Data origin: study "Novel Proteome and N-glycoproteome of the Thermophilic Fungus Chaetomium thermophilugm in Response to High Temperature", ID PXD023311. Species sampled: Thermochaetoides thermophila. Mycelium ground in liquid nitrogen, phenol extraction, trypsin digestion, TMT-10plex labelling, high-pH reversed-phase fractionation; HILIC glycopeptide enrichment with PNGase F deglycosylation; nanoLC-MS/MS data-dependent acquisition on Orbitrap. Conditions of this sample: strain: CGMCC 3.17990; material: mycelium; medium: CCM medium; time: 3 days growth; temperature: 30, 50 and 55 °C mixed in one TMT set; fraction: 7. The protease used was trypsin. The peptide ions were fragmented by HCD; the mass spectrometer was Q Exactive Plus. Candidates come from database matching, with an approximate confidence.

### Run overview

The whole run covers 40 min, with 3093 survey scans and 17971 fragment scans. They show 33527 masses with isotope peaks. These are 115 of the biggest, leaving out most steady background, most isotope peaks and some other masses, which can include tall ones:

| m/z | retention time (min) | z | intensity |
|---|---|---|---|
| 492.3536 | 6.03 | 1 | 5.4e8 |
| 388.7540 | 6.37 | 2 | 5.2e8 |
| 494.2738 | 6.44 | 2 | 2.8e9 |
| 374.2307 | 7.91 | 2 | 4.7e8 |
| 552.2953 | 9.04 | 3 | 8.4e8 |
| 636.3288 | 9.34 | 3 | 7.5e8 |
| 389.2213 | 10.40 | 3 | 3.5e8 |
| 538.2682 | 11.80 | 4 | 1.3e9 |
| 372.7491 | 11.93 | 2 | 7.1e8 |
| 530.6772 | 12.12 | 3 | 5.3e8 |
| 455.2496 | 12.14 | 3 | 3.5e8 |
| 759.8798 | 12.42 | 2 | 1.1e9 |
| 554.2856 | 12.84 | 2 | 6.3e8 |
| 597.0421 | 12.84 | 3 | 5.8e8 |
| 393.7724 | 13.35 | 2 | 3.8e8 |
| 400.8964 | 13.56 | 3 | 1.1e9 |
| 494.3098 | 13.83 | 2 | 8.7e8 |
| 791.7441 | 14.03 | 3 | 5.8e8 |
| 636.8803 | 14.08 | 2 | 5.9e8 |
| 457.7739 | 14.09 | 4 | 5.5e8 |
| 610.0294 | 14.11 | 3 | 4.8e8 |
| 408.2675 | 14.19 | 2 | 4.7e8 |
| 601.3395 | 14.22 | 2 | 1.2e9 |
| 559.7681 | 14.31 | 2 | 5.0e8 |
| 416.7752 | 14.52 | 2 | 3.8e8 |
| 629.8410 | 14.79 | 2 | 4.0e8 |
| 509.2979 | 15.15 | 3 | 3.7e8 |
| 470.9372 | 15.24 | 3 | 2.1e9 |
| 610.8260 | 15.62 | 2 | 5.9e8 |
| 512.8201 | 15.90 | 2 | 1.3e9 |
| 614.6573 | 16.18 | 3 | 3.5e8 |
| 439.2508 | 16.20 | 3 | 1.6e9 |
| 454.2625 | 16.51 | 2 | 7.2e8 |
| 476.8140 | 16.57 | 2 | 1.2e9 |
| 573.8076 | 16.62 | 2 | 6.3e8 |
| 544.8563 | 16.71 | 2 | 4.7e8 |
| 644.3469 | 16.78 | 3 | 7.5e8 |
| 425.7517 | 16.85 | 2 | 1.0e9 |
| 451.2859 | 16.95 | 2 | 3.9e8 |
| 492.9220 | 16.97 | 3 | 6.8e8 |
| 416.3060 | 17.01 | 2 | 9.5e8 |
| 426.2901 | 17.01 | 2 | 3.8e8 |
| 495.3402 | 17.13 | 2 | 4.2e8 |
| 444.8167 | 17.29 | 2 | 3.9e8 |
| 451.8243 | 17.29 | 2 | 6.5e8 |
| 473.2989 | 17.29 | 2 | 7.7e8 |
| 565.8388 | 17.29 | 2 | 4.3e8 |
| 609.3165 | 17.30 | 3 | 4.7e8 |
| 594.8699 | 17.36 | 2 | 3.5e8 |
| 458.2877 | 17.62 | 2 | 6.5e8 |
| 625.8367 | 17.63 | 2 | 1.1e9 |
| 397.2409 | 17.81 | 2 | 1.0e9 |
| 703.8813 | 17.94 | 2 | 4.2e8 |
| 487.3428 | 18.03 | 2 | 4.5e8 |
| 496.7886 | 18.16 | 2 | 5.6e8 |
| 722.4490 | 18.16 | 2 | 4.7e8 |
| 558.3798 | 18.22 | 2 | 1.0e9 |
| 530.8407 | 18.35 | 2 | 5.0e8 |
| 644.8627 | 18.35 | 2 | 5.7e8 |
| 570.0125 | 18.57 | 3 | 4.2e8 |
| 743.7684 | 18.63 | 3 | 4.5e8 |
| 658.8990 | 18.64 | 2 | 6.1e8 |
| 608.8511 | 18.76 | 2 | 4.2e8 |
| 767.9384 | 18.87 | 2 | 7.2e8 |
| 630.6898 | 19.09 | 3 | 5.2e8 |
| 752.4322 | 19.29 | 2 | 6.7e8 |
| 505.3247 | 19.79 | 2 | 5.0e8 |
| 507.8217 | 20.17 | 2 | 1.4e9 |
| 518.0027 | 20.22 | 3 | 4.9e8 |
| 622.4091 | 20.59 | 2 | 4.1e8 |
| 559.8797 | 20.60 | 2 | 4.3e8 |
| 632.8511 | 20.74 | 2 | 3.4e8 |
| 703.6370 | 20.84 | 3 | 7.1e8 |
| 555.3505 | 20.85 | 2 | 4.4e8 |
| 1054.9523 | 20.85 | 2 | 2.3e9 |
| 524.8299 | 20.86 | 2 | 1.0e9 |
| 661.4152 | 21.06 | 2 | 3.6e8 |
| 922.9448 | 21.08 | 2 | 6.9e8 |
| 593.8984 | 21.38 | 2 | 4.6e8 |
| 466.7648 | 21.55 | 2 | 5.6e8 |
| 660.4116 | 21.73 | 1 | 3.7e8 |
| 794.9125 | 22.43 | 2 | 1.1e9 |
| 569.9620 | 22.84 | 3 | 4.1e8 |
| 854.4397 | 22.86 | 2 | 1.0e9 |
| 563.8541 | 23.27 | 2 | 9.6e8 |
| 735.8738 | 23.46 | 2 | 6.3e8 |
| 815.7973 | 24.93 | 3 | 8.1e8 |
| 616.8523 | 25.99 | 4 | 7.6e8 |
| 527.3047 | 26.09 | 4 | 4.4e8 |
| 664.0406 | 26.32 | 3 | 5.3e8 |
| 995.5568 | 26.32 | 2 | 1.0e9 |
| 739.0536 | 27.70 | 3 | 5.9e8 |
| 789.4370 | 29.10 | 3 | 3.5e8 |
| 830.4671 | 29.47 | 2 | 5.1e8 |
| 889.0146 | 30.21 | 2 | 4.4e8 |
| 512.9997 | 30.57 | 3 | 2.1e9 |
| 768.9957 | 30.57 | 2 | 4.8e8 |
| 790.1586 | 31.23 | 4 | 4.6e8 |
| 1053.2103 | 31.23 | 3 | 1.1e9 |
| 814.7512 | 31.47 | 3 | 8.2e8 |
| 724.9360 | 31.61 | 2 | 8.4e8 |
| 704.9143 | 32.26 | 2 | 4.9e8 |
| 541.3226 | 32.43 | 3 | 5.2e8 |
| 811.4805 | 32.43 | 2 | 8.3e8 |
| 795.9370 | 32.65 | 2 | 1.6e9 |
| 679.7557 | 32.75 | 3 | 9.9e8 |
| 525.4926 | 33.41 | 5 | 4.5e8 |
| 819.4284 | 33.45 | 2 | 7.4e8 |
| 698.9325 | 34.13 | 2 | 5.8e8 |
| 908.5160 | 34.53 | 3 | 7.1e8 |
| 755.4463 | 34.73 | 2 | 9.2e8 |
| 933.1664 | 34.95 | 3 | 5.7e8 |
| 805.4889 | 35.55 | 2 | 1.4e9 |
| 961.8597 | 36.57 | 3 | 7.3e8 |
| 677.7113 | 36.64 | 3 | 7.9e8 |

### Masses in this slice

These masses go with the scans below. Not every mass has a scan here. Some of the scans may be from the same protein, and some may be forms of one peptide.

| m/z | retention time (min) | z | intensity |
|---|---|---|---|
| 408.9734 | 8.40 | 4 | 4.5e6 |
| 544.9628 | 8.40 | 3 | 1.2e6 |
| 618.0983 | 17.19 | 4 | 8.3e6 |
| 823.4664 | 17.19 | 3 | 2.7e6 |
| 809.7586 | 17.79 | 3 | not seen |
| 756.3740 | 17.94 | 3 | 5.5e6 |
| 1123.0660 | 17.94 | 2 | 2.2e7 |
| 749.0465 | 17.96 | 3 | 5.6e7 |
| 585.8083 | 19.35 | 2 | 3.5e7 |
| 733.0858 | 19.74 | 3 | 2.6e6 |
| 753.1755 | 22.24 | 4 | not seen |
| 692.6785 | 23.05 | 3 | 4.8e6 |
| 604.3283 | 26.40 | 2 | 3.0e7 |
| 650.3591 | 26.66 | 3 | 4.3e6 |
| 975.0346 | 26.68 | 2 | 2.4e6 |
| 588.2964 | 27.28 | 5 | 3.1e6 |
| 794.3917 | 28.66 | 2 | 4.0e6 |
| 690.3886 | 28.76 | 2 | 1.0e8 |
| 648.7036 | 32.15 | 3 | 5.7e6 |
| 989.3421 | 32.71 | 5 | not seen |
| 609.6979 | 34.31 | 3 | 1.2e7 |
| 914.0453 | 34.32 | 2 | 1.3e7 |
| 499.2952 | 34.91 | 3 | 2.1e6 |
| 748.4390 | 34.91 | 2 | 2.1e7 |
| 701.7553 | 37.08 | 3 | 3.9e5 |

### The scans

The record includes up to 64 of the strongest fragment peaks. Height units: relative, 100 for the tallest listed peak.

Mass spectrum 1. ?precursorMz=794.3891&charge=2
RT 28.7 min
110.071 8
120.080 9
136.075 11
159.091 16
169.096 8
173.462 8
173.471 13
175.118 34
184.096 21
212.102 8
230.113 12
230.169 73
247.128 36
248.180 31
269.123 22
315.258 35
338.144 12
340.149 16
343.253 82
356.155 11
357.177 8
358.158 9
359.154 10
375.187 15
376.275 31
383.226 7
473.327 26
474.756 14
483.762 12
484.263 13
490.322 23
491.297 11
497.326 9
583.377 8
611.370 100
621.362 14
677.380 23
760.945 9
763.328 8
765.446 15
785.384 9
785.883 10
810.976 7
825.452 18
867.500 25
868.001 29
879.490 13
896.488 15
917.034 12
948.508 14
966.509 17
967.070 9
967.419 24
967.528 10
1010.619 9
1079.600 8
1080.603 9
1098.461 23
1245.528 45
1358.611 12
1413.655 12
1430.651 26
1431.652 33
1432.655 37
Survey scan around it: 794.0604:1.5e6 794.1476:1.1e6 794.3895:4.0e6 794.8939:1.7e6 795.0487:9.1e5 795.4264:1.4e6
Annotated peaks: 175.12 -> y1 +R, 763.33 -> y8, 967.42 -> y10 +GF, 1098.46 -> y11 +M, 1245.53 -> y12 +F, 343.25 -> b1 +[TMT6plex]-L, 490.32 -> b2 +F, 621.36 -> b3 +M, 825.45 -> b5 +GF, 896.49 -> b6 +A, 1413.66 -> b12, 315.26 -> a1, 785.38 -> precursor-H2O^2+, 785.88 -> precursor-NH3^2+, 120.08 -> immonium F, 230.17 -> tag ion
Matches: {"[TMT6plex]-LFMGFASGNSGDR": "very strong, 99%"}

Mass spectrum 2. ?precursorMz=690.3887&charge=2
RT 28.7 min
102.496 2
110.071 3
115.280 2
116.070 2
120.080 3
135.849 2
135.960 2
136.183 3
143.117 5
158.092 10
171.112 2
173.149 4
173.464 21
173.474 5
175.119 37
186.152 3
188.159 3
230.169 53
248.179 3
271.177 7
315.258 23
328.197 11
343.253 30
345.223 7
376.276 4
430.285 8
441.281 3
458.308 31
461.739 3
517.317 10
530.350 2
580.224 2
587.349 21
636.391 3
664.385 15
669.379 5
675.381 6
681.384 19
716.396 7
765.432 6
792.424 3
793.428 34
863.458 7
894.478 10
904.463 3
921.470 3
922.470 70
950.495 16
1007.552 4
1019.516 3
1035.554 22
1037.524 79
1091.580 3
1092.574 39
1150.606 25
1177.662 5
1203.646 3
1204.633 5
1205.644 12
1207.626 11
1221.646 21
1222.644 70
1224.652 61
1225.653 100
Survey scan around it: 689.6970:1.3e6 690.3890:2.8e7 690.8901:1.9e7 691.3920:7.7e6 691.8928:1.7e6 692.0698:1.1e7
Annotated peaks: 175.12 -> y1 +R, 345.22 -> y3 +GL, 458.31 -> y4 +L, 587.35 -> y5 +E, 716.40 -> y6 +E, 863.46 -> y7 +F, 950.50 -> y8 +S, 1037.52 -> y9 +S, 343.25 -> b1 +[TMT6plex]-I, 430.29 -> b2 +S, 517.32 -> b3 +S, 664.39 -> b4 +F, 793.43 -> b5 +E, 922.47 -> b6 +E, 1035.55 -> b7 +L, 1092.57 -> b8 +G, 158.09 -> y1-NH3, 271.18 -> y2-NH3, 328.20 -> y3-NH3, 441.28 -> y4-NH3, 1019.52 -> y9-H2O, 904.46 -> b6-H2O, 315.26 -> a1, 636.39 -> a4, 765.43 -> a5, 894.48 -> a6, 1007.55 -> a7, 681.38 -> precursor-H2O^2+, 143.12 -> internal LG-CO, 171.11 -> internal LG, 120.08 -> immonium F, 230.17 -> tag ion
Matches: {"[TMT6plex]-ISSFEELGLR": "very strong, 99%"}

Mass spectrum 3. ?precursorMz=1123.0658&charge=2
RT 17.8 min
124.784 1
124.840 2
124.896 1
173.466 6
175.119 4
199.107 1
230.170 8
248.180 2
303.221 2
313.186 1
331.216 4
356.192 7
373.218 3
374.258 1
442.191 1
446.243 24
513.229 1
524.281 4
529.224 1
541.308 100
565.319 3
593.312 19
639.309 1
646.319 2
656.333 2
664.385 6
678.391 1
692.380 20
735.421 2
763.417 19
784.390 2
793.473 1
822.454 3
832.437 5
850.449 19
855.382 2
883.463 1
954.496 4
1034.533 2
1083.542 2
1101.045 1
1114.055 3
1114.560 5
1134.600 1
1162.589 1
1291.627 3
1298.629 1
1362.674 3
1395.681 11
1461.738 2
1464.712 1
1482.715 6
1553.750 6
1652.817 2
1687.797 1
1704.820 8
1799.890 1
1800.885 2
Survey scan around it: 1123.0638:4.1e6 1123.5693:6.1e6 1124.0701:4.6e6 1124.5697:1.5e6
Annotated peaks: 175.12 -> y1 +R, 373.22 -> y3 +PT, 541.31 -> y5 +PA, 656.33 -> y6 +D, 784.39 -> y7 +Q, 883.46 -> y8 +V, 954.50 -> y9 +A, 1083.54 -> y10 +E, 1298.63 -> y12 +SQ, 1395.68 -> y13 +P, 1482.72 -> y14 +S, 1553.75 -> y15 +A, 1652.82 -> y16 +V, 1799.89 -> y17 +F, 331.22 -> b1 +[TMT6plex]-T, 446.24 -> b2 +D, 593.31 -> b3 +F, 692.38 -> b4 +V, 763.42 -> b5 +A, 850.45 -> b6 +S, 1034.53 -> b8 +PS, 1162.59 -> b9 +Q, 1291.63 -> b10 +E, 1362.67 -> b11 +A, 1461.74 -> b12 +V, 1704.82 -> b14 +QD, 356.19 -> y3-NH3, 524.28 -> y5-NH3, 639.31 -> y6-NH3, 1464.71 -> y14-H2O, 832.44 -> b6-H2O, 1687.80 -> b14-NH3, 303.22 -> a1, 565.32 -> a3, 664.39 -> a4, 735.42 -> a5, 822.45 -> a6, 1134.60 -> a9, 1114.06 -> precursor-H2O^2+, 1114.56 -> precursor-NH3^2+, 199.11 -> internal PT, 442.19 -> internal PSQE, 513.23 -> internal PSQEA, 230.17 -> tag ion, 1800.89 -> y17 iso1
Matches: {"[TMT6plex]-TDFVASPSQEAVQDPAPTR": "very strong, 99%"}

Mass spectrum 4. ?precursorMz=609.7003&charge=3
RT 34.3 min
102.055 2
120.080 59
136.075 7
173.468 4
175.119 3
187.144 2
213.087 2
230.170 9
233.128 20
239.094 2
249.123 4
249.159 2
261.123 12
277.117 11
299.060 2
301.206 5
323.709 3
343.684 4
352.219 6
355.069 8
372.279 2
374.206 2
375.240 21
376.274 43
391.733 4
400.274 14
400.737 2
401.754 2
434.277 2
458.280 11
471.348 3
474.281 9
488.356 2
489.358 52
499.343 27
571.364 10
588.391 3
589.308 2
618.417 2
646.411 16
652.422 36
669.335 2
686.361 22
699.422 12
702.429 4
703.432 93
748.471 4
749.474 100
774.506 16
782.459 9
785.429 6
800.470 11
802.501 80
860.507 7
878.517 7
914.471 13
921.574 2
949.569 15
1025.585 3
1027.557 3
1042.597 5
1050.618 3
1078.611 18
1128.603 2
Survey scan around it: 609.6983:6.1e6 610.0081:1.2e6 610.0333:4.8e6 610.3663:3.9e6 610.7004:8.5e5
Annotated peaks: 376.27 -> y1 +K[TMT6plex], 489.36 -> y2 +L, 652.42 -> y3 +Y, 749.47 -> y4 +P, 375.24 -> y4^2+, 878.52 -> y5 +E, 1025.59 -> y6 +F, 301.21 -> b1 +[TMT6plex]-A, 400.27 -> b2 +V, 499.34 -> b3 +V, 646.41 -> b4 +F, 703.43 -> b5 +G, 802.50 -> b6 +V, 949.57 -> b7 +F, 1078.61 -> b8 +E, 860.51 -> y5-H2O, 372.28 -> a2, 471.35 -> a3, 618.42 -> a4, 774.51 -> a6, 921.57 -> a7, 1050.62 -> a8, 233.13 -> internal PY-CO, 249.12 -> internal FE-CO, 261.12 -> internal PY, 277.12 -> internal FE, 374.21 -> internal PYL, 102.06 -> immonium E, 120.08 -> immonium F, 136.08 -> immonium Y, 230.17 -> tag ion
Matches: {"[TMT6plex]-AVVFGVFEPYLK[TMT6plex]": "very strong, 99%"}
Further peaks fit a co-eluting peptide: [TMT6plex]-LDIQTIEVPDWLR/3 at m/z 609.68, with 175.12 -> y1, 458.28 -> b2, 474.28 -> y3, 571.36 -> b3, 589.31 -> y4, 686.36 -> y5, 699.42 -> b4, 785.43 -> y6, 800.47 -> b5, 914.47 -> y7, 1027.56 -> y8, 1042.60 -> b7, 1128.60 -> y9

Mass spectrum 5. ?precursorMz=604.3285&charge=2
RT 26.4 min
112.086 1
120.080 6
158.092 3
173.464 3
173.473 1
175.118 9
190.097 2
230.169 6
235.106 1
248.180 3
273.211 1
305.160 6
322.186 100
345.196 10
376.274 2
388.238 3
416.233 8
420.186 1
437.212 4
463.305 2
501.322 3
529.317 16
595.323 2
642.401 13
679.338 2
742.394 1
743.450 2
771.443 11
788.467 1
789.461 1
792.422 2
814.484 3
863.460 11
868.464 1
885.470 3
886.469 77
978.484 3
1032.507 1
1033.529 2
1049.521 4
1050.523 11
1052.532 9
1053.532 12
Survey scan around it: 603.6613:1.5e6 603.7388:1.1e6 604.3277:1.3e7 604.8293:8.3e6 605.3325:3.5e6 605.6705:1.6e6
Annotated peaks: 175.12 -> y1 +R, 322.19 -> y2 +F, 437.21 -> y3 +D, 679.34 -> y5 +LE, 792.42 -> y6 +L, 863.46 -> y7 +A, 345.20 -> b1 +[TMT6plex]-D, 416.23 -> b2 +A, 529.32 -> b3 +L, 642.40 -> b4 +L, 771.44 -> b5 +E, 886.47 -> b6 +D, 1033.53 -> b7 +F, 158.09 -> y1-NH3, 305.16 -> y2-NH3, 420.19 -> y3-NH3, 868.46 -> b6-H2O, 388.24 -> a2, 501.32 -> a3, 743.45 -> a5, 595.32 -> precursor-H2O^2+, 112.09 -> immonium R-NH3, 120.08 -> immonium F, 230.17 -> tag ion
Matches: {"[TMT6plex]-DALLEDFR": "very strong, 99%"}

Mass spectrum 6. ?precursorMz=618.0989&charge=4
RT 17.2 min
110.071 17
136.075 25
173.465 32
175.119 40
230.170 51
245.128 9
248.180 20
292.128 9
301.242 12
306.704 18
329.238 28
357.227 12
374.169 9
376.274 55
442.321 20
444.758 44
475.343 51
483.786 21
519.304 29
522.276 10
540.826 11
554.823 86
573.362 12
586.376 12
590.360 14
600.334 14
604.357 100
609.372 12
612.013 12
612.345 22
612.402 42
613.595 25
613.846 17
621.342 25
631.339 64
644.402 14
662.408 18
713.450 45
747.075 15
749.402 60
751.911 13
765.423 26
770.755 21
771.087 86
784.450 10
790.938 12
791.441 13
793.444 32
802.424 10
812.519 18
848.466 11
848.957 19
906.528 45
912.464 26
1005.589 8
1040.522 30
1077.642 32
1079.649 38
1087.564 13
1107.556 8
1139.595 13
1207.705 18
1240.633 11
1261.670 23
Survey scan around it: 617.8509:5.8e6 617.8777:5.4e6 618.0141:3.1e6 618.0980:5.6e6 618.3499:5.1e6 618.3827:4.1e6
Annotated peaks: 175.12 -> y1 +R, 444.76 -> y6^2+, 1261.67 -> y9 +PFE, 631.34 -> y9^2+, 751.91 -> y12^2+ +AAV, 483.79 -> b4^2+, 519.30 -> b5^2+ +A, 554.82 -> b6^2+ +A, 1207.71 -> b7 +V, 604.36 -> b7^2+, 790.94 -> b10^2+ +PFE, 765.42 -> b15^3+, 784.45 -> y5-NH3, 613.60 -> precursor-NH3^4+, 374.17 -> internal PFE, 136.08 -> immonium Y, 230.17 -> tag ion, 613.85 -> precursor-NH3^4+ iso1, 791.44 -> b10^2+ iso1
Matches: {"[TMT6plex]-SK[TMT6plex]YEAAVPFESPK[TMT6plex]GDR picked at isotope +1": "moderate, 80%"}

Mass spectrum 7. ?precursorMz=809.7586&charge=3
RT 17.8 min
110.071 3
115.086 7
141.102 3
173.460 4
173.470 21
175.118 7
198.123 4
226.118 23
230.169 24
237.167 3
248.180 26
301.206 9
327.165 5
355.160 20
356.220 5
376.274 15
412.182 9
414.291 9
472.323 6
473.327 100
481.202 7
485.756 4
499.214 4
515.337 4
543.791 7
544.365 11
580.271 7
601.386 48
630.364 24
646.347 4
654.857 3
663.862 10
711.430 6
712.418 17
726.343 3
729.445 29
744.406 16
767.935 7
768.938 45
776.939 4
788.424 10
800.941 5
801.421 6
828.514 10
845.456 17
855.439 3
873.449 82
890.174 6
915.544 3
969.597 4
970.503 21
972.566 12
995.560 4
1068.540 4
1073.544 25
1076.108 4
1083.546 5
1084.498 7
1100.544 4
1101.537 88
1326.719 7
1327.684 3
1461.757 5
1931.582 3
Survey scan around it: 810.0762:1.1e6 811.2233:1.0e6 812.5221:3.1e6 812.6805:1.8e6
Annotated peaks: 376.27 -> y1 +K[TMT6plex], 473.33 -> y2 +P, 237.17 -> y2^2+, 544.37 -> y3 +A, 601.39 -> y4 +G, 729.45 -> y5 +Q, 828.51 -> y6 +V, 915.54 -> y7 +S, 972.57 -> y8 +G, 1326.72 -> y11 +PQE, 663.86 -> y11^2+, 301.21 -> b1 +[TMT6plex]-A, 414.29 -> b2 +I, 515.34 -> b3 +T, 630.36 -> b4 +D, 744.41 -> b5 +N, 873.45 -> b6 +E, 970.50 -> b7 +P, 1101.54 -> b8 +M, 712.42 -> y5-NH3, 654.86 -> y11-H2O^2+, 855.44 -> b6-H2O, 845.46 -> a6, 1073.54 -> a8, 198.12 -> internal PQ-CO, 226.12 -> internal PQ, 355.16 -> internal PQE, 412.18 -> internal PQEG, 499.21 -> internal PQEGS, 230.17 -> tag ion
Matches: {"[TMT6plex]-AITDNEPMPQEGSVQGAPK[TMT6plex]": "very strong, 99%"}

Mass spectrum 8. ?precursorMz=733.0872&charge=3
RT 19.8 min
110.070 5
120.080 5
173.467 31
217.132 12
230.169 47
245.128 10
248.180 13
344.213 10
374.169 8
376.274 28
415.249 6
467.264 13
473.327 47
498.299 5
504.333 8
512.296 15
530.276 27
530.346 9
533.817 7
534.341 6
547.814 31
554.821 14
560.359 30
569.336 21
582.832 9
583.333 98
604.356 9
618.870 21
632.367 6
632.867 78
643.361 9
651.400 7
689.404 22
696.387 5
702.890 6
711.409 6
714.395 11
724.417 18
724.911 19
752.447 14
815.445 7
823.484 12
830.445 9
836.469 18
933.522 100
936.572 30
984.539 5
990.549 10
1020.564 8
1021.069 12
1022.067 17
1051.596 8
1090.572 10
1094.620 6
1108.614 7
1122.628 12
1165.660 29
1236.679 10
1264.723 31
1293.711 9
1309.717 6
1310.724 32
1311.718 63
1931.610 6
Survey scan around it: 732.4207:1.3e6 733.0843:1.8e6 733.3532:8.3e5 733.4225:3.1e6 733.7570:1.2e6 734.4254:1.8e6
Annotated peaks: 376.27 -> y1 +K[TMT6plex], 473.33 -> y2 +P, 560.36 -> y3 +S, 689.40 -> y4 +E, 836.47 -> y5 +F, 933.52 -> y6 +P, 467.26 -> y6^2+, 512.30 -> b4^2+, 1094.62 -> b5 +A, 547.81 -> b5^2+, 1165.66 -> b6 +A, 583.33 -> b6^2+, 1264.72 -> b7 +V, 632.87 -> b7^2+, 217.13 -> internal PF-CO, 245.13 -> internal PF, 374.17 -> internal PFE, 120.08 -> immonium F, 230.17 -> tag ion
Matches: {"[TMT6plex]-SK[TMT6plex]YE[Carbamidomethyl]AAVPFESPK[TMT6plex]": "moderate, 70%"}

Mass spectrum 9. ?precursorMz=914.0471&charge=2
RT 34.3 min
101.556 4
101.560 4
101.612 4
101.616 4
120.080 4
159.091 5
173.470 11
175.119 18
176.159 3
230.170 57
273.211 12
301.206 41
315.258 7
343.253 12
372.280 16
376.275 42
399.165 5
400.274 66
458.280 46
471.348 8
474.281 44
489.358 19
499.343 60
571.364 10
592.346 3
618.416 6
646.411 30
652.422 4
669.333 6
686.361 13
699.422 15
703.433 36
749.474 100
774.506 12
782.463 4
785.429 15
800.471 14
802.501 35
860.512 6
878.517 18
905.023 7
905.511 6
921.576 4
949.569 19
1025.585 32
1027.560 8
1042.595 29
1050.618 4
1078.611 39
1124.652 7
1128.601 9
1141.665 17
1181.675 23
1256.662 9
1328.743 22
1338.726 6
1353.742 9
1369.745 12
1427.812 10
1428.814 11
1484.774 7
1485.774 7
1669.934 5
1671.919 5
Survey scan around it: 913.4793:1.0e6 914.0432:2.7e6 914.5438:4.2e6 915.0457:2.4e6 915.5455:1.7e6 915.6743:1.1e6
Same neutral mass as scan 4, at another charge and at about the same time. Shared peaks include scan 4's b7, b8, y1, y2, y3, y4, y5 and y6.
Annotated peaks: 376.28 -> y1 +K[TMT6plex], 489.36 -> y2 +L, 652.42 -> y3 +Y, 749.47 -> y4 +P, 878.52 -> y5 +E, 1025.59 -> y6 +F, 1124.65 -> y7 +V, 1181.68 -> y8 +G, 1328.74 -> y9 +F, 1427.81 -> y10 +V, 301.21 -> b1 +[TMT6plex]-A, 400.27 -> b2 +V, 499.34 -> b3 +V, 646.41 -> b4 +F, 703.43 -> b5 +G, 802.50 -> b6 +V, 949.57 -> b7 +F, 1078.61 -> b8 +E, 1338.73 -> b10 +PY, 860.51 -> y5-H2O, 273.21 -> a1, 372.28 -> a2, 471.35 -> a3, 618.42 -> a4, 774.51 -> a6, 921.58 -> a7, 1050.62 -> a8, 120.08 -> immonium F, 230.17 -> tag ion, 1428.81 -> y10 iso1
Matches: {"[TMT6plex]-AVVFGVFEPYLK[TMT6plex]": "very strong, 99%"}
Further peaks fit a co-eluting peptide: [TMT6plex]-LDIQTIEVPDWLR/2 at m/z 914.01, with 175.12 -> y1, 458.28 -> b2, 474.28 -> y3, 571.36 -> b3, 686.36 -> y5, 699.42 -> b4, 785.43 -> y6, 800.47 -> b5, 1027.56 -> y8, 1042.60 -> b7, 1128.60 -> y9, 1141.67 -> b8, 1256.66 -> y10, 1353.74 -> b10, 1369.75 -> y11, 1484.77 -> y12

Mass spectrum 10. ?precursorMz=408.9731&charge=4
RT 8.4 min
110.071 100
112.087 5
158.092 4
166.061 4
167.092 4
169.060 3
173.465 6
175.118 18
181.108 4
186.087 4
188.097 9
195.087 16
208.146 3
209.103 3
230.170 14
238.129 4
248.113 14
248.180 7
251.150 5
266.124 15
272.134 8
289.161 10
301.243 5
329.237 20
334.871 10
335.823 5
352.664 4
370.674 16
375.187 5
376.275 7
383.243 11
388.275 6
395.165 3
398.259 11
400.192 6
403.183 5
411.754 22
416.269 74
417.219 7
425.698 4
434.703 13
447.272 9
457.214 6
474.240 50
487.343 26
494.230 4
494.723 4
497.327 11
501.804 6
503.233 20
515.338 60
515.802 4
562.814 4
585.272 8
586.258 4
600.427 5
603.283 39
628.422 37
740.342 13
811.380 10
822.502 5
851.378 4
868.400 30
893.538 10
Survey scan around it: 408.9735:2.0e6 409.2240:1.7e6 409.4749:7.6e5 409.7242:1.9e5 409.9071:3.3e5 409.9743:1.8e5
Annotated peaks: 175.12 -> y1 +R, 289.16 -> y2 +N, 417.22 -> y3 +Q, 474.24 -> y4 +G, 603.28 -> y5 +E, 740.34 -> y6 +H, 370.67 -> y6^2+, 811.38 -> y7 +A, 868.40 -> y8 +G, 434.70 -> y8^2+, 503.23 -> y9^2+ +H, 335.82 -> y9^3+, 329.24 -> b1 +[TMT6plex]-V, 416.27 -> b2 +S, 515.34 -> b3 +V, 628.42 -> b4 +L, 383.24 -> b5^2+ +H, 822.50 -> b6 +G, 411.75 -> b6^2+, 893.54 -> b7 +A, 447.27 -> b7^2+, 515.80 -> b8^2+ +H, 158.09 -> y1-NH3, 272.13 -> y2-NH3, 400.19 -> y3-NH3, 457.21 -> y4-NH3, 585.27 -> y5-H2O, 586.26 -> y5-NH3, 851.38 -> y8-NH3, 425.70 -> y8-H2O^2+, 494.23 -> y9-H2O^2+, 494.72 -> y9-NH3^2+, 398.26 -> b2-H2O, 497.33 -> b3-H2O, 301.24 -> a1, 388.28 -> a2, 487.34 -> a3, 600.43 -> a4, 167.09 -> internal HG-CO, 181.11 -> internal AH-CO, 186.09 -> internal GQ, 195.09 -> internal HG, 209.10 -> internal AH, 251.15 -> internal LH, 266.12 -> internal HGA, 395.17 -> internal GAHE, 403.18 -> internal HGAH, 110.07 -> immonium H, 112.09 -> immonium R-NH3, 230.17 -> tag ion
Matches: {"[TMT6plex]-VSVLHGAHEGQNR": "very strong, 99%"}

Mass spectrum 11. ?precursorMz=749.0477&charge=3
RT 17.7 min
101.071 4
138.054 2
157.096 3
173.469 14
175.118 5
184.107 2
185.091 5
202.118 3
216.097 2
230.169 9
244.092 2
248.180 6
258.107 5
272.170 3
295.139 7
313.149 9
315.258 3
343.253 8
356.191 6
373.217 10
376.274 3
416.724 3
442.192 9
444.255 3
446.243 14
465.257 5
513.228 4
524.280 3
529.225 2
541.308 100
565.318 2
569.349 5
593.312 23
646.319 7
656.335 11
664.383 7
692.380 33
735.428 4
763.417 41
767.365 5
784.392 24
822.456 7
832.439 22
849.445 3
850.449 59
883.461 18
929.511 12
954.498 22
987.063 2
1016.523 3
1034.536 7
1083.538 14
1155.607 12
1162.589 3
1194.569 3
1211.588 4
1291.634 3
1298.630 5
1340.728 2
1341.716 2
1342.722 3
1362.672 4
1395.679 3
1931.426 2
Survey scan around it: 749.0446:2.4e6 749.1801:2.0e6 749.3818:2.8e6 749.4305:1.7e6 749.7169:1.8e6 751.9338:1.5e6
Same neutral mass as scan 3, in a different charge state and at about the same time. The peaks in common include scan 3's y5, y6, y7, y8, y9, y10, y12 and y13.
Annotated peaks: 175.12 -> y1 +R, 373.22 -> y3 +PT, 444.26 -> y4 +A, 541.31 -> y5 +P, 656.34 -> y6 +D, 784.39 -> y7 +Q, 883.46 -> y8 +V, 954.50 -> y9 +A, 1083.54 -> y10 +E, 1211.59 -> y11 +Q, 1298.63 -> y12 +S, 1395.68 -> y13 +P, 446.24 -> b2 +[TMT6plex]-TD, 593.31 -> b3 +F, 692.38 -> b4 +V, 763.42 -> b5 +A, 850.45 -> b6 +S, 1034.54 -> b8 +PS, 1162.59 -> b9 +Q, 1291.63 -> b10 +E, 1362.67 -> b11 +A, 356.19 -> y3-NH3, 524.28 -> y5-NH3, 767.37 -> y7-NH3, 1194.57 -> y11-NH3, 832.44 -> b6-H2O, 1016.52 -> b8-H2O, 565.32 -> a3, 664.38 -> a4, 822.46 -> a6, 157.10 -> internal SP-CO, 185.09 -> internal SP, 216.10 -> internal SQ, 244.09 -> internal QD, 258.11 -> internal QE, 295.14 -> internal PSQ-H2O, 313.15 -> internal PSQ, 442.19 -> internal PSQE, 513.23 -> internal PSQEA, 101.07 -> immonium Q, 230.17 -> tag ion
Matches: {"[TMT6plex]-TDFVASPSQEAVQDPAPTR": "very strong, 99%"}

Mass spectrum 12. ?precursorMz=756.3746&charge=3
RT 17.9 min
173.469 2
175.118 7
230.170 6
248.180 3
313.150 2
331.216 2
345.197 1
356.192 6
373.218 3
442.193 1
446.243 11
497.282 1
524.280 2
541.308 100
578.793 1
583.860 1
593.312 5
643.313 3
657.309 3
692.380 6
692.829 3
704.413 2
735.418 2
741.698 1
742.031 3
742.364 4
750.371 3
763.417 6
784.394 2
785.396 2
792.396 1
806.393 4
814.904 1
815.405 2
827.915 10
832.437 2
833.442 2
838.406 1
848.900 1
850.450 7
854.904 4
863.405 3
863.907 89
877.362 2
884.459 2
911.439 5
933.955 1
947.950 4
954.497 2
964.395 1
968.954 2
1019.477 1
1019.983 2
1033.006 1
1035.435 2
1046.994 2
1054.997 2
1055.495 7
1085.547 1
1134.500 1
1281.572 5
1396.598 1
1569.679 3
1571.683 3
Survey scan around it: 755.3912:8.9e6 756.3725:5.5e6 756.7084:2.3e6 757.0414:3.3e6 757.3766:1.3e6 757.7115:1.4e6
Relative to scan 11, the neutral mass is about 21.98 Da heavier. Shared peaks include scan 11's b4, b5, b6, y1, y3, y5, y7 and y9.
Annotated peaks: 175.12 -> y1 +R, 373.22 -> y3 +PT, 541.31 -> y5 +PA, 784.39 -> y7 +QD, 954.50 -> y9 +AV, 911.44 -> y17^2+, 968.95 -> y18^2+ +D, 331.22 -> b1 +[TMT6plex]-T, 446.24 -> b2 +D, 593.31 -> b3 +F, 692.38 -> b4 +V, 763.42 -> b5 +A, 850.45 -> b6 +S, 356.19 -> y3-NH3, 524.28 -> y5-NH3, 832.44 -> b6-H2O, 735.42 -> a5, 750.37 -> precursor-H2O^3+, 313.15 -> internal PSQ, 230.17 -> tag ion
Matches: {"[TMT6plex]-TDFVASPSQEAVQDPAPTR and a sodium ion in place of a proton (+21.982 Da), position not fixed by the fragments": "strong, 90%"}

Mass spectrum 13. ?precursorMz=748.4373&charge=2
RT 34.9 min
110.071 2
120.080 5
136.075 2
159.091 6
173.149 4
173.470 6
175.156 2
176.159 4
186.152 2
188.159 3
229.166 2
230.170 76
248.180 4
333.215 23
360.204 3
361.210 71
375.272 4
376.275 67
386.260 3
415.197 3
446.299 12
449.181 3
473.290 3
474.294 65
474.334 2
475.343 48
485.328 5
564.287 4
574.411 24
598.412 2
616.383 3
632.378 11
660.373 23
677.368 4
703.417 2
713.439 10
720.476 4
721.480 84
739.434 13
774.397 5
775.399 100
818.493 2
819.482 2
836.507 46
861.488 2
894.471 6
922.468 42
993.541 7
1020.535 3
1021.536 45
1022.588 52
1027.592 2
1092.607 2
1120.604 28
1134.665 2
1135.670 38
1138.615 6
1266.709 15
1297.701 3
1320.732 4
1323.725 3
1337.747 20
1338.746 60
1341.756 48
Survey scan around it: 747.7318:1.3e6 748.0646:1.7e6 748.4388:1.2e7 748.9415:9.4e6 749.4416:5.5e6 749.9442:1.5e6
Annotated peaks: 376.28 -> y1 +K[TMT6plex], 475.34 -> y2 +V, 574.41 -> y3 +V, 721.48 -> y4 +F, 836.51 -> y5 +D, 1022.59 -> y6 +W, 1135.67 -> y7 +L, 361.21 -> b1 +[TMT6plex]-M, 474.29 -> b2 +L, 660.37 -> b3 +W, 775.40 -> b4 +D, 922.47 -> b5 +F, 1021.54 -> b6 +V, 1120.60 -> b7 +V, 818.49 -> y5-H2O, 819.48 -> y5-NH3, 333.22 -> a1, 446.30 -> a2, 632.38 -> a3, 894.47 -> a5, 993.54 -> a6, 1092.61 -> a7, 739.43 -> precursor-H2O^2+, 415.20 -> internal LWD, 449.18 -> internal WDF, 120.08 -> immonium F, 159.09 -> immonium W, 230.17 -> tag ion
Matches: {"[TMT6plex]-MLWDFVVK[TMT6plex]": "very strong, 99%"}
Further peaks fit a co-eluting peptide: [TMT6plex]-GVVLDLSNWLNDHPGGPQALINFAGR/4 at m/z 748.15, with 386.26 -> b2, 485.33 -> b3, 564.29 -> y5, 598.41 -> b4, 677.37 -> y6, 713.44 -> b5, 861.49 -> y8, 1027.59 -> b8, 1297.70 -> y13

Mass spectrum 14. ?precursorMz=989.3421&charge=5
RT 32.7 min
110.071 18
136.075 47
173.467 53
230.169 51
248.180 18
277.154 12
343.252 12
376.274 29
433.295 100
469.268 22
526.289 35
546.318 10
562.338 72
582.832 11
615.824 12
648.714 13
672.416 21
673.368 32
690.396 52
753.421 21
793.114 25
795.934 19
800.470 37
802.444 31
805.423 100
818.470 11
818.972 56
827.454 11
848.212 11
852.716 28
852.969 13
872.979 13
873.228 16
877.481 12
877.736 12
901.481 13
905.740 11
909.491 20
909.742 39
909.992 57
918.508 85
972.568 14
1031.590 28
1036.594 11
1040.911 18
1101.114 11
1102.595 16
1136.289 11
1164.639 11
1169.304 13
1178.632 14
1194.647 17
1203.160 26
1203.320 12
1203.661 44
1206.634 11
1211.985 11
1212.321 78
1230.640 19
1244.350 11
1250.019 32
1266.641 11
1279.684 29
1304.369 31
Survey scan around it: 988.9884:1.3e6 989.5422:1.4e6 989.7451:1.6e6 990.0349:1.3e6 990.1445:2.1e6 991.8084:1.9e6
Annotated peaks: 376.27 -> y1 +K[TMT6plex], 433.30 -> y2 +G, 562.34 -> y3 +E, 690.40 -> y4 +Q, 805.42 -> y5 +D, 918.51 -> y6 +L, 1031.59 -> y7 +I, 1194.65 -> y8 +Y, 343.25 -> b1 +[TMT6plex]-I, 672.42 -> b4 +VTE, 800.47 -> b5 +Q, 469.27 -> b6^2+ +H, 526.29 -> b7^2+ +N, 582.83 -> b8^2+ +I, 1279.68 -> b9 +D, 818.97 -> b10^2+ +K[TMT6plex], 546.32 -> b10^3+, 972.57 -> b13^2+ +PPI, 648.71 -> b13^3+, 1036.59 -> b14^2+ +Q, 1101.11 -> b15^2+ +E, 753.42 -> b16^3+ +G, 1203.16 -> b17^2+ +F, 802.44 -> b17^3+, 1102.60 -> b22^3+, 1136.29 -> b23^3+ +T, 1169.30 -> b24^3+ +V, 1212.32 -> b25^3+ +E, 1250.02 -> b26^3+ +I, 1304.37 -> b27^3+ +Y, 673.37 -> y4-NH3, 901.48 -> y6-NH3, 277.15 -> internal IY, 110.07 -> immonium H, 136.08 -> immonium Y, 230.17 -> tag ion, 1203.66 -> b17^2+ iso1
Matches: {"[TMT6plex]-IVTEQHNIDK[TMT6plex]PPIQEGFPMK[TMT6plex]EWTVEIYILDQEGK[TMT6plex] picked at isotope +1": "very strong, 99%"}

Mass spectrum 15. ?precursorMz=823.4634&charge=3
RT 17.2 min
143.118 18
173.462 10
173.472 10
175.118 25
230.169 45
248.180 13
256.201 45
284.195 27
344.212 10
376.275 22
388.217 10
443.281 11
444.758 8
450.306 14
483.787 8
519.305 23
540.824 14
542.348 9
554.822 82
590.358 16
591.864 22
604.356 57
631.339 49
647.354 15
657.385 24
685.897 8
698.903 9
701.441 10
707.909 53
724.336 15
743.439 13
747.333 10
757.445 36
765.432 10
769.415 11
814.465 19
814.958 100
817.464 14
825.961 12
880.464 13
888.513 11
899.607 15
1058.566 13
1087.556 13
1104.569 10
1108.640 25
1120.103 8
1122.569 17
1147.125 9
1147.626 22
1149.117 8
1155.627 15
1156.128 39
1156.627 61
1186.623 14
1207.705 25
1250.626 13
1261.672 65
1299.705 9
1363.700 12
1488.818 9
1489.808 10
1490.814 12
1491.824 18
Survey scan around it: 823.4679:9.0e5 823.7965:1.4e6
Annotated peaks: 175.12 -> y1 +R, 888.51 -> y6, 444.76 -> y6^2+, 1261.67 -> y9 +PFE, 631.34 -> y9^2+, 483.79 -> b4^2+, 519.31 -> b5^2+ +A, 1108.64 -> b6 +A, 554.82 -> b6^2+, 1207.71 -> b7 +V, 604.36 -> b7^2+, 1147.63 -> b15^2+, 817.46 -> precursor-H2O^3+, 542.35 -> internal SPK[TMT6plex], 230.17 -> tag ion
Matches: {"[TMT6plex]-SK[TMT6plex]YEAAVPFESPK[TMT6plex]GDR": "strong, 90%"}

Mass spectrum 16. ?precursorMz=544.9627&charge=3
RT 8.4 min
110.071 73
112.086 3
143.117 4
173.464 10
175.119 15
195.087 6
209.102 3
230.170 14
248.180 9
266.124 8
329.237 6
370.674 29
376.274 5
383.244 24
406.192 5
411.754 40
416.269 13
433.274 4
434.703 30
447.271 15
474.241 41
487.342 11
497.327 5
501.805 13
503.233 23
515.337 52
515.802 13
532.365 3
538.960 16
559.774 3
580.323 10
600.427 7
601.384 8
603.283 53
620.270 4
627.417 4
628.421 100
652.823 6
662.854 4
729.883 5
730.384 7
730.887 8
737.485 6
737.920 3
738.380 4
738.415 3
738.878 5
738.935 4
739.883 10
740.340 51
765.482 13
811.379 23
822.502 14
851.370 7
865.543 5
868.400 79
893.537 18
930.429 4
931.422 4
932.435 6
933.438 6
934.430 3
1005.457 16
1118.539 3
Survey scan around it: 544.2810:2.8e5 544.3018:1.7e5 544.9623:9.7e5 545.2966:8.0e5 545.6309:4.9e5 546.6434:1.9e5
Same neutral mass as scan 10, in a different charge state and at about the same time. Recurring here: scan 10's y4, y5, y6, y6^2+, y7, y8, y8^2+ and y9^2+.
Annotated peaks: 175.12 -> y1 +R, 474.24 -> y4 +GQN, 603.28 -> y5 +E, 740.34 -> y6 +H, 370.67 -> y6^2+, 811.38 -> y7 +A, 406.19 -> y7^2+, 868.40 -> y8 +G, 434.70 -> y8^2+, 1005.46 -> y9 +H, 503.23 -> y9^2+, 1118.54 -> y10 +L, 559.77 -> y10^2+, 652.82 -> y12^2+ +SV, 329.24 -> b1 +[TMT6plex]-V, 416.27 -> b2 +S, 515.34 -> b3 +V, 628.42 -> b4 +L, 765.48 -> b5 +H, 383.24 -> b5^2+, 822.50 -> b6 +G, 411.75 -> b6^2+, 893.54 -> b7 +A, 447.27 -> b7^2+, 515.80 -> b8^2+ +H, 580.32 -> b9^2+ +E, 729.88 -> b12^2+ +GQN, 851.37 -> y8-NH3, 497.33 -> b3-H2O, 487.34 -> a3, 600.43 -> a4, 737.49 -> a5, 865.54 -> a7, 538.96 -> precursor-H2O^3+, 195.09 -> internal HG, 209.10 -> internal AH, 266.12 -> internal HGA, 110.07 -> immonium H, 112.09 -> immonium R-NH3, 230.17 -> tag ion, 730.38 -> b12^2+ iso1, 730.89 -> b12^2+ iso2
Matches: {"[TMT6plex]-VSVLHGAHEGQNR": "very strong, 99%"}

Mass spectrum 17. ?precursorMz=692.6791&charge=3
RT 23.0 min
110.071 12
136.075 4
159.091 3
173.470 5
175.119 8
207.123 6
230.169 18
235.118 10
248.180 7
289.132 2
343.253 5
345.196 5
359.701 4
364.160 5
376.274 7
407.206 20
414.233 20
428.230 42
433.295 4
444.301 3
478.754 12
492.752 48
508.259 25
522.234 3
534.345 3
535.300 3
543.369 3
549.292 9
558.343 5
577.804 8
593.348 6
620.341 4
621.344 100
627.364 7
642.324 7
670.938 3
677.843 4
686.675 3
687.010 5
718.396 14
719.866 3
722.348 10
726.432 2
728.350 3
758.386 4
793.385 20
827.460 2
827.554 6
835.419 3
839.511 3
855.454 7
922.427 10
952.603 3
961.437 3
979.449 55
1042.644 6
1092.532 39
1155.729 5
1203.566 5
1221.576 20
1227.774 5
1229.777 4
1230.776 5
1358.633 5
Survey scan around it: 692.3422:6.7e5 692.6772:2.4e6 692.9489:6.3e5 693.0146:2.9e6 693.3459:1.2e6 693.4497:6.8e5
Annotated peaks: 175.12 -> y1 +R, 407.21 -> y3 +TM, 522.23 -> y4 +D, 722.35 -> y6 +TV, 793.39 -> y7 +A, 922.43 -> y8 +E, 979.45 -> y9 +G, 1092.53 -> y10 +L, 1221.58 -> y11 +E, 1358.63 -> y12 +H, 728.35 -> y13^2+ +P, 345.20 -> b1 +[TMT6plex]-D, 508.26 -> b2 +Y, 621.34 -> b3 +L, 718.40 -> b4 +P, 855.45 -> b5 +H, 428.23 -> b5^2+, 492.75 -> b6^2+ +E, 549.29 -> b7^2+ +L, 577.80 -> b8^2+ +G, 642.32 -> b9^2+ +E, 677.84 -> b10^2+ +A, 835.42 -> b13^2+ +TVD, 289.13 -> y2-NH3, 961.44 -> y9-H2O, 1203.57 -> y11-H2O, 593.35 -> a3, 827.46 -> a5, 686.68 -> precursor-H2O^3+, 687.01 -> precursor-NH3^3+, 207.12 -> internal PH-CO, 235.12 -> internal PH, 364.16 -> internal PHE, 110.07 -> immonium H, 136.08 -> immonium Y, 230.17 -> tag ion
Matches: {"[TMT6plex]-DYLPHELGEATVDTMR": "very strong, 99%"}

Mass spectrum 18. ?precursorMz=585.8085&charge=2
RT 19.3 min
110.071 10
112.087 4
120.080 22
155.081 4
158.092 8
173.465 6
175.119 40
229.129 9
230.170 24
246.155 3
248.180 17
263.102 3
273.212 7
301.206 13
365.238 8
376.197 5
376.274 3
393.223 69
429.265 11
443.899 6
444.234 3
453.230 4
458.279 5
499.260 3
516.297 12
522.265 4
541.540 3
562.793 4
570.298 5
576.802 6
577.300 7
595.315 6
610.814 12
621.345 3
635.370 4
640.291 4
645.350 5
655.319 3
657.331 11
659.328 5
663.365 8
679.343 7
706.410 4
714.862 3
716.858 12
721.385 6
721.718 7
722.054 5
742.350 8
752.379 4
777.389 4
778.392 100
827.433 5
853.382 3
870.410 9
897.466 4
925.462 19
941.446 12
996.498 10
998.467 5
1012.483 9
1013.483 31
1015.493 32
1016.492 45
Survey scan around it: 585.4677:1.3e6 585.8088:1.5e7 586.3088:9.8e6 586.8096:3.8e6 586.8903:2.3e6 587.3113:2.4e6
Annotated peaks: 175.12 -> y1 +R, 246.16 -> y2 +A, 393.22 -> y3 +F, 655.32 -> y5 +FD, 742.35 -> y6 +S, 870.41 -> y7 +Q, 301.21 -> b1 +[TMT6plex]-A, 429.27 -> b2 +Q, 516.30 -> b3 +S, 663.37 -> b4 +F, 778.39 -> b5 +D, 925.46 -> b6 +F, 996.50 -> b7 +A, 158.09 -> y1-NH3, 229.13 -> y2-NH3, 376.20 -> y3-NH3, 853.38 -> y7-NH3, 645.35 -> b4-H2O, 273.21 -> a1, 635.37 -> a4, 897.47 -> a6, 576.80 -> precursor-H2O^2+, 577.30 -> precursor-NH3^2+, 263.10 -> internal FD, 112.09 -> immonium R-NH3, 120.08 -> immonium F, 230.17 -> tag ion
Matches: {"[TMT6plex]-AQSFDFAR": "very strong, 99%"}

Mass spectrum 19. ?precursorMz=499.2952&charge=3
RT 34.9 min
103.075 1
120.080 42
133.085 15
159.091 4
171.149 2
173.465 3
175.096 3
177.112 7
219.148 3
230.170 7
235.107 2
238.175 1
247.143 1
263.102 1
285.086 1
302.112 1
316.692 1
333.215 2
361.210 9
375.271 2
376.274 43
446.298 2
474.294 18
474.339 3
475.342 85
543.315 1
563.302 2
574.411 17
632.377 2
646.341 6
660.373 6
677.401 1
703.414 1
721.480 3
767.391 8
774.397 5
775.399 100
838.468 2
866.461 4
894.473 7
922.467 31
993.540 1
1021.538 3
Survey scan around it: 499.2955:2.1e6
The same neutral mass as scan 13, in a different charge state and at about the same time. The peaks in common include that scan's b3, b4, b5, b6, y1, y2, y3 and y4.
Annotated peaks: 376.27 -> y1 +K[TMT6plex], 475.34 -> y2 +V, 238.18 -> y2^2+, 574.41 -> y3 +V, 721.48 -> y4 +F, 361.21 -> b1 +[TMT6plex]-M, 474.29 -> b2 +L, 660.37 -> b3 +W, 775.40 -> b4 +D, 922.47 -> b5 +F, 1021.54 -> b6 +V, 333.22 -> a1, 446.30 -> a2, 632.38 -> a3, 894.47 -> a5, 993.54 -> a6, 219.15 -> internal FV-CO, 235.11 -> internal DF-CO, 247.14 -> internal FV, 263.10 -> internal DF, 302.11 -> internal WD, 120.08 -> immonium F, 159.09 -> immonium W, 230.17 -> tag ion
Matches: {"[TMT6plex]-MLWDFVVK[TMT6plex]": "very strong, 99%"}

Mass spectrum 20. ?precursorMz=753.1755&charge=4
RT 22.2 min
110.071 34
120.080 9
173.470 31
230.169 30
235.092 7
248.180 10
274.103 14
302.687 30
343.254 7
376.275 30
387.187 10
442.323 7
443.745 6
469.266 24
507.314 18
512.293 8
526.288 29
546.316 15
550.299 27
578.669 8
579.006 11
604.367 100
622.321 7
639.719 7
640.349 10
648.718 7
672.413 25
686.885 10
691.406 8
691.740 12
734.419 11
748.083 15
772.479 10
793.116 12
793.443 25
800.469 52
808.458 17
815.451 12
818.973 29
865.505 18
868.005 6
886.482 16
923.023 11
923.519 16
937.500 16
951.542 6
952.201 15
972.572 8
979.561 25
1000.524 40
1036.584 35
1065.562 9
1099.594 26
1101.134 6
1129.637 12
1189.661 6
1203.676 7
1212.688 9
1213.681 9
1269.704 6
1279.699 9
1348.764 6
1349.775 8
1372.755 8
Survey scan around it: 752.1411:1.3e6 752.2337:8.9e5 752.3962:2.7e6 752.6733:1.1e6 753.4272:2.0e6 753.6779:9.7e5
Annotated peaks: 376.28 -> y1 +K[TMT6plex], 507.31 -> y2 +M, 604.37 -> y3 +P, 302.69 -> y3^2+, 808.46 -> y5 +GF, 937.50 -> y6 +E, 1065.56 -> y7 +Q, 1372.76 -> y10 +PPI, 686.89 -> y10^2+, 865.51 -> y11^2+ +K[TMT6plex], 923.02 -> y12^2+ +D, 979.56 -> y13^2+ +I, 343.25 -> b1 +[TMT6plex]-I, 442.32 -> b2 +V, 672.41 -> b4 +TE, 800.47 -> b5 +Q, 469.27 -> b6^2+ +H, 526.29 -> b7^2+ +N, 1279.70 -> b9 +ID, 640.35 -> b9^2+, 818.97 -> b10^2+ +K[TMT6plex], 546.32 -> b10^3+, 578.67 -> b11^3+ +P, 972.57 -> b13^2+ +PI, 648.72 -> b13^3+, 1036.58 -> b14^2+ +Q, 691.41 -> b14^3+, 1101.13 -> b15^2+ +E, 734.42 -> b15^3+, 1129.64 -> b16^2+ +G, 772.48 -> a5, 622.32 -> internal PPIQEG, 110.07 -> immonium H, 120.08 -> immonium F, 230.17 -> tag ion, 579.01 -> b11^3+ iso1, 691.74 -> b14^3+ iso1, 923.52 -> y12^2+ iso1
Matches: {"[TMT6plex]-IVTEQHNIDK[TMT6plex]PPIQEGFPMK[TMT6plex] picked at isotope +1": "very strong, 99%"}

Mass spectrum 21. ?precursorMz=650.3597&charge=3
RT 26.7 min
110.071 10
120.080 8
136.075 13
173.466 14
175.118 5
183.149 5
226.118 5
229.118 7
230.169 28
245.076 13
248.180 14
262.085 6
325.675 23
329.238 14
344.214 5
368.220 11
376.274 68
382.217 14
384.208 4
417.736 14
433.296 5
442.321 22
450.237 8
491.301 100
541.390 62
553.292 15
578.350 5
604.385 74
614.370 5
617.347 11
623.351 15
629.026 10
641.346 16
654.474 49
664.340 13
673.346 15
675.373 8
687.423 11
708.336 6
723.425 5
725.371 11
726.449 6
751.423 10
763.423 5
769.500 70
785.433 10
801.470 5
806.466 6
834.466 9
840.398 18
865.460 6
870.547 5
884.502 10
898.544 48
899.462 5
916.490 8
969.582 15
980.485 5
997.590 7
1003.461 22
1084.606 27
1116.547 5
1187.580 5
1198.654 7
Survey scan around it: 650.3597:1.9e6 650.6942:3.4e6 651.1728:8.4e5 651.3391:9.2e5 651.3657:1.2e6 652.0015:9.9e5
Annotated peaks: 376.27 -> y1 +K[TMT6plex], 491.30 -> y2 +D, 604.39 -> y3 +L, 751.42 -> y4 +M[Oxidation], 865.46 -> y5 +N, 980.49 -> y6 +D, 329.24 -> b1 +[TMT6plex]-V, 442.32 -> b2 +L, 541.39 -> b3 +V, 654.47 -> b4 +I, 769.50 -> b5 +D, 898.54 -> b6 +E, 969.58 -> b7 +A, 1084.61 -> b8 +D, 1198.65 -> b9 +N, 687.42 -> y4-CH4SO, 801.47 -> y5-CH4SO, 916.49 -> y6-CH4SO, 870.55 -> a6, 629.03 -> precursor-CH4SO^3+, 229.12 -> internal ID, 245.08 -> internal DE, 262.09 -> internal NM[Oxidation], 230.17 -> tag ion
Matches: {"[TMT6plex]-VLVIDEADNM[Oxidation]LDK[TMT6plex]": "very strong, 99%"}

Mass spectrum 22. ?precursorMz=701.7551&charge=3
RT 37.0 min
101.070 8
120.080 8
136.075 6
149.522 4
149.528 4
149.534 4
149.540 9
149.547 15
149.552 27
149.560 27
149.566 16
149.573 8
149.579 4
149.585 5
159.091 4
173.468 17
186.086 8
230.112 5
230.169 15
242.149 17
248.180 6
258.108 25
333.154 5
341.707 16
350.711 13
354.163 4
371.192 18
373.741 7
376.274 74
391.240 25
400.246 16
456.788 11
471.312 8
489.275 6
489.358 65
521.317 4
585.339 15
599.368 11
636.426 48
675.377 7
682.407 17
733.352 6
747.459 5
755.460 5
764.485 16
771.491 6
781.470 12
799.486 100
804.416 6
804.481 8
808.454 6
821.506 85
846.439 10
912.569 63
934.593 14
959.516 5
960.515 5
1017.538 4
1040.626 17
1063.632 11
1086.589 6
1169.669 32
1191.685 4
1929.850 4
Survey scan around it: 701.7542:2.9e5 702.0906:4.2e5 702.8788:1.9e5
Annotated peaks: 376.27 -> y1 +K[TMT6plex], 489.36 -> y2 +I, 636.43 -> y3 +F, 764.49 -> y4 +Q, 821.51 -> y5 +G, 934.59 -> y6 +I, 1063.63 -> y7 +Q[Deamidated], 1191.69 -> y8 +Q, 471.31 -> b2 +[TMT6plex]-QI, 599.37 -> b3 +Q, 799.49 -> b5 +TV, 912.57 -> b6 +I, 1040.63 -> b7 +Q, 1169.67 -> b8 +Q[Deamidated], 747.46 -> y4-NH3, 804.48 -> y5-NH3, 682.41 -> b4-H2O, 781.47 -> b5-H2O, 771.49 -> a5, 186.09 -> internal GQ, 230.11 -> internal QT, 242.15 -> internal IQ, 258.11 -> internal QQ[Deamidated], 333.15 -> internal GQF, 371.19 -> internal IQQ[Deamidated], 101.07 -> immonium Q, 120.08 -> immonium F, 230.17 -> tag ion
Matches: {"[TMT6plex]-QIQTVIQQ[Deamidated]IGQFIK[TMT6plex]": "very strong, 99%"}

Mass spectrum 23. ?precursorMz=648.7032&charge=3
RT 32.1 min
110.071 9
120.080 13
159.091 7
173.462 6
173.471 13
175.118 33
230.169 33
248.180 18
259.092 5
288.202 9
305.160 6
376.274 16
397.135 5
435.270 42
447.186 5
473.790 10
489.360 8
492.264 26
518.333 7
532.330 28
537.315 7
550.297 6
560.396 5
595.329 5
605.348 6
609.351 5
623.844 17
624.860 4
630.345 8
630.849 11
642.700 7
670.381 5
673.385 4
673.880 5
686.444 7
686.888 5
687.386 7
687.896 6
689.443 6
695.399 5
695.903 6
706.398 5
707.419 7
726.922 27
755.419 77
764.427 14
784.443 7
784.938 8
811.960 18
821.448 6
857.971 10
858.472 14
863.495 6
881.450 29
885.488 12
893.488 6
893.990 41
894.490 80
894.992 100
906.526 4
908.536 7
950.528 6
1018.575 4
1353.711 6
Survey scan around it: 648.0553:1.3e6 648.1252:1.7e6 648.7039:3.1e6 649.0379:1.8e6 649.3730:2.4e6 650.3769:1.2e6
Annotated peaks: 175.12 -> y1 +R, 435.27 -> y3 +LF, 550.30 -> y4 +D, 881.45 -> y7 +PSF, 670.38 -> y9^2+ +TK[TMT6plex], 726.92 -> y10^2+ +L, 784.44 -> y11^2+ +D, 492.26 -> b2 +[TMT6plex]-FD, 605.35 -> b3 +L, 706.40 -> b4 +T, 532.33 -> b5^2+ +K[TMT6plex], 755.42 -> b9^2+, 811.96 -> b10^2+ +L, 885.49 -> b11^2+ +F, 305.16 -> y2-NH3, 642.70 -> precursor-H2O^3+, 447.19 -> internal PSFD, 120.08 -> immonium F, 230.17 -> tag ion, 784.94 -> y11^2+ iso1
Matches: {"[TMT6plex]-FDLTK[TMT6plex]PSFDLFR": "very strong, 99%"}

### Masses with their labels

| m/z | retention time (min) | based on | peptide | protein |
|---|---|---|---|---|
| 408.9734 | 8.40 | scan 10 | [TMT6plex]-VSVLHGAHEGQNR | RNA helicase (G0SDN5) |
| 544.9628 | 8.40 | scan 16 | [TMT6plex]-VSVLHGAHEGQNR | RNA helicase (G0SDN5) |
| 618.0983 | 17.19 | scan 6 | [TMT6plex]-SK[TMT6plex]YEAAVPFESPK[TMT6plex]GDR picked at isotope +1 (uncertain) | Uncharacterized protein (G0SF96), if the peptide is right |
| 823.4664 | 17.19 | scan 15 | [TMT6plex]-SK[TMT6plex]YEAAVPFESPK[TMT6plex]GDR | Uncharacterized protein (G0SF96) |
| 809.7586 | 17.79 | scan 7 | [TMT6plex]-AITDNEPMPQEGSVQGAPK[TMT6plex] | Serine/threonine-protein phosphatase 2A activator (G0SAI0) |
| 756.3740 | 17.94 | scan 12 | [TMT6plex]-TDFVASPSQEAVQDPAPTR and a sodium ion in place of a proton (+21.982 Da), position not fixed by the fragments | Uncharacterized protein (G0SF96) |
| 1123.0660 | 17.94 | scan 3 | [TMT6plex]-TDFVASPSQEAVQDPAPTR | Uncharacterized protein (G0SF96) |
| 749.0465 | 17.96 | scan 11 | [TMT6plex]-TDFVASPSQEAVQDPAPTR | Uncharacterized protein (G0SF96) |
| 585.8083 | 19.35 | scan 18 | [TMT6plex]-AQSFDFAR | D-lactate dehydrogenase (cytochrome) (G0SHU4) |
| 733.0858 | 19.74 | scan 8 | [TMT6plex]-SK[TMT6plex]YE[Carbamidomethyl]AAVPFESPK[TMT6plex] (uncertain) | Uncharacterized protein (G0SF96), if the peptide is right |
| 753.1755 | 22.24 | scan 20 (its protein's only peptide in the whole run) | [TMT6plex]-IVTEQHNIDK[TMT6plex]PPIQEGFPMK[TMT6plex] picked at isotope +1 | YEATS domain-containing protein (G0S6K5) (rests on one peptide) |
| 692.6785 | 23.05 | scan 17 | [TMT6plex]-DYLPHELGEATVDTMR | D-lactate dehydrogenase (cytochrome) (G0SHU4) |
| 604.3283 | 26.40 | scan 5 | [TMT6plex]-DALLEDFR | RNA helicase (G0SDN5) |
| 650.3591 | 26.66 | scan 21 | [TMT6plex]-VLVIDEADNM[Oxidation]LDK[TMT6plex] | RNA helicase (G0SDN5) |
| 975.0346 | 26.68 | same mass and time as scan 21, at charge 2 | [TMT6plex]-VLVIDEADNM[Oxidation]LDK[TMT6plex] | RNA helicase (G0SDN5) |
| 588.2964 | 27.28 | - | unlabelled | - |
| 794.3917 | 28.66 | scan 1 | [TMT6plex]-LFMGFASGNSGDR | P68 RBP/TagC-like beta-propeller domain-containing protein (G0SG64) |
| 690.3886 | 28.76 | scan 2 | [TMT6plex]-ISSFEELGLR | RNA helicase (G0SDN5) |
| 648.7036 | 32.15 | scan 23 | [TMT6plex]-FDLTK[TMT6plex]PSFDLFR | P68 RBP/TagC-like beta-propeller domain-containing protein (G0SG64) |
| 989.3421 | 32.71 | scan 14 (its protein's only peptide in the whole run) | [TMT6plex]-IVTEQHNIDK[TMT6plex]PPIQEGFPMK[TMT6plex]EWTVEIYILDQEGK[TMT6plex] picked at isotope +1 | YEATS domain-containing protein (G0S6K5) (rests on one peptide) |
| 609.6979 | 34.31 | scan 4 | [TMT6plex]-AVVFGVFEPYLK[TMT6plex] | Serine/threonine-protein phosphatase 2A activator (G0SAI0) |
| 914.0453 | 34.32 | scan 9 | [TMT6plex]-AVVFGVFEPYLK[TMT6plex] | Serine/threonine-protein phosphatase 2A activator (G0SAI0) |
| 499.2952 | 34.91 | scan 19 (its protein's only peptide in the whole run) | [TMT6plex]-MLWDFVVK[TMT6plex] | YEATS domain-containing protein (G0S6K5) (rests on one peptide) |
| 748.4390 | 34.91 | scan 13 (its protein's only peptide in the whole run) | [TMT6plex]-MLWDFVVK[TMT6plex] | YEATS domain-containing protein (G0S6K5) (rests on one peptide) |
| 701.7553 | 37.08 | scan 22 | [TMT6plex]-QIQTVIQQ[Deamidated]IGQFIK[TMT6plex] | RNA helicase (G0SDN5) |

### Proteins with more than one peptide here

- Scans 1 and 23: 2 peptides of P68 RBP/TagC-like beta-propeller domain-containing protein (CTHT_0065190, G0SG64, Chaetomium thermophilum). These scans cover residues 28-39 and 288-300 of its 312 residues.
- Scans 2, 5, 10, 16, 21 and 22: 5 peptides of RNA helicase (CTHT_0052410, G0SDN5, Chaetomium thermophilum). These scans cover residues 171-180, 258-271, 317-329 and 439-459 of its 580 residues.
- Scans 3, 11, 12 and 15: 2 peptides of Uncharacterized protein (CTHT_0061270, G0SF96, Chaetomium thermophilum). These scans cover residues 65-83 and 97-112 of its 114 residues. Scans 6 and 8 may belong here too.
- Scans 4, 7 and 9: 2 peptides of Serine/threonine-protein phosphatase 2A activator (CTHT_0042360, G0SAI0, Chaetomium thermophilum). These scans cover residues 232-243 and 283-301 of its 644 residues.
- Scans 13, 14, 19 and 20: 3 peptides of YEATS domain-containing protein (CTHT_0026540, G0S6K5, Chaetomium thermophilum). These scans cover residues 72-105 and 275-282 of its 288 residues.
- Scans 17 and 18: 2 peptides of D-lactate dehydrogenase (cytochrome) (CTHT_0073400, G0SHU4, Chaetomium thermophilum). These scans cover residues 444-451 and 565-580 of its 611 residues.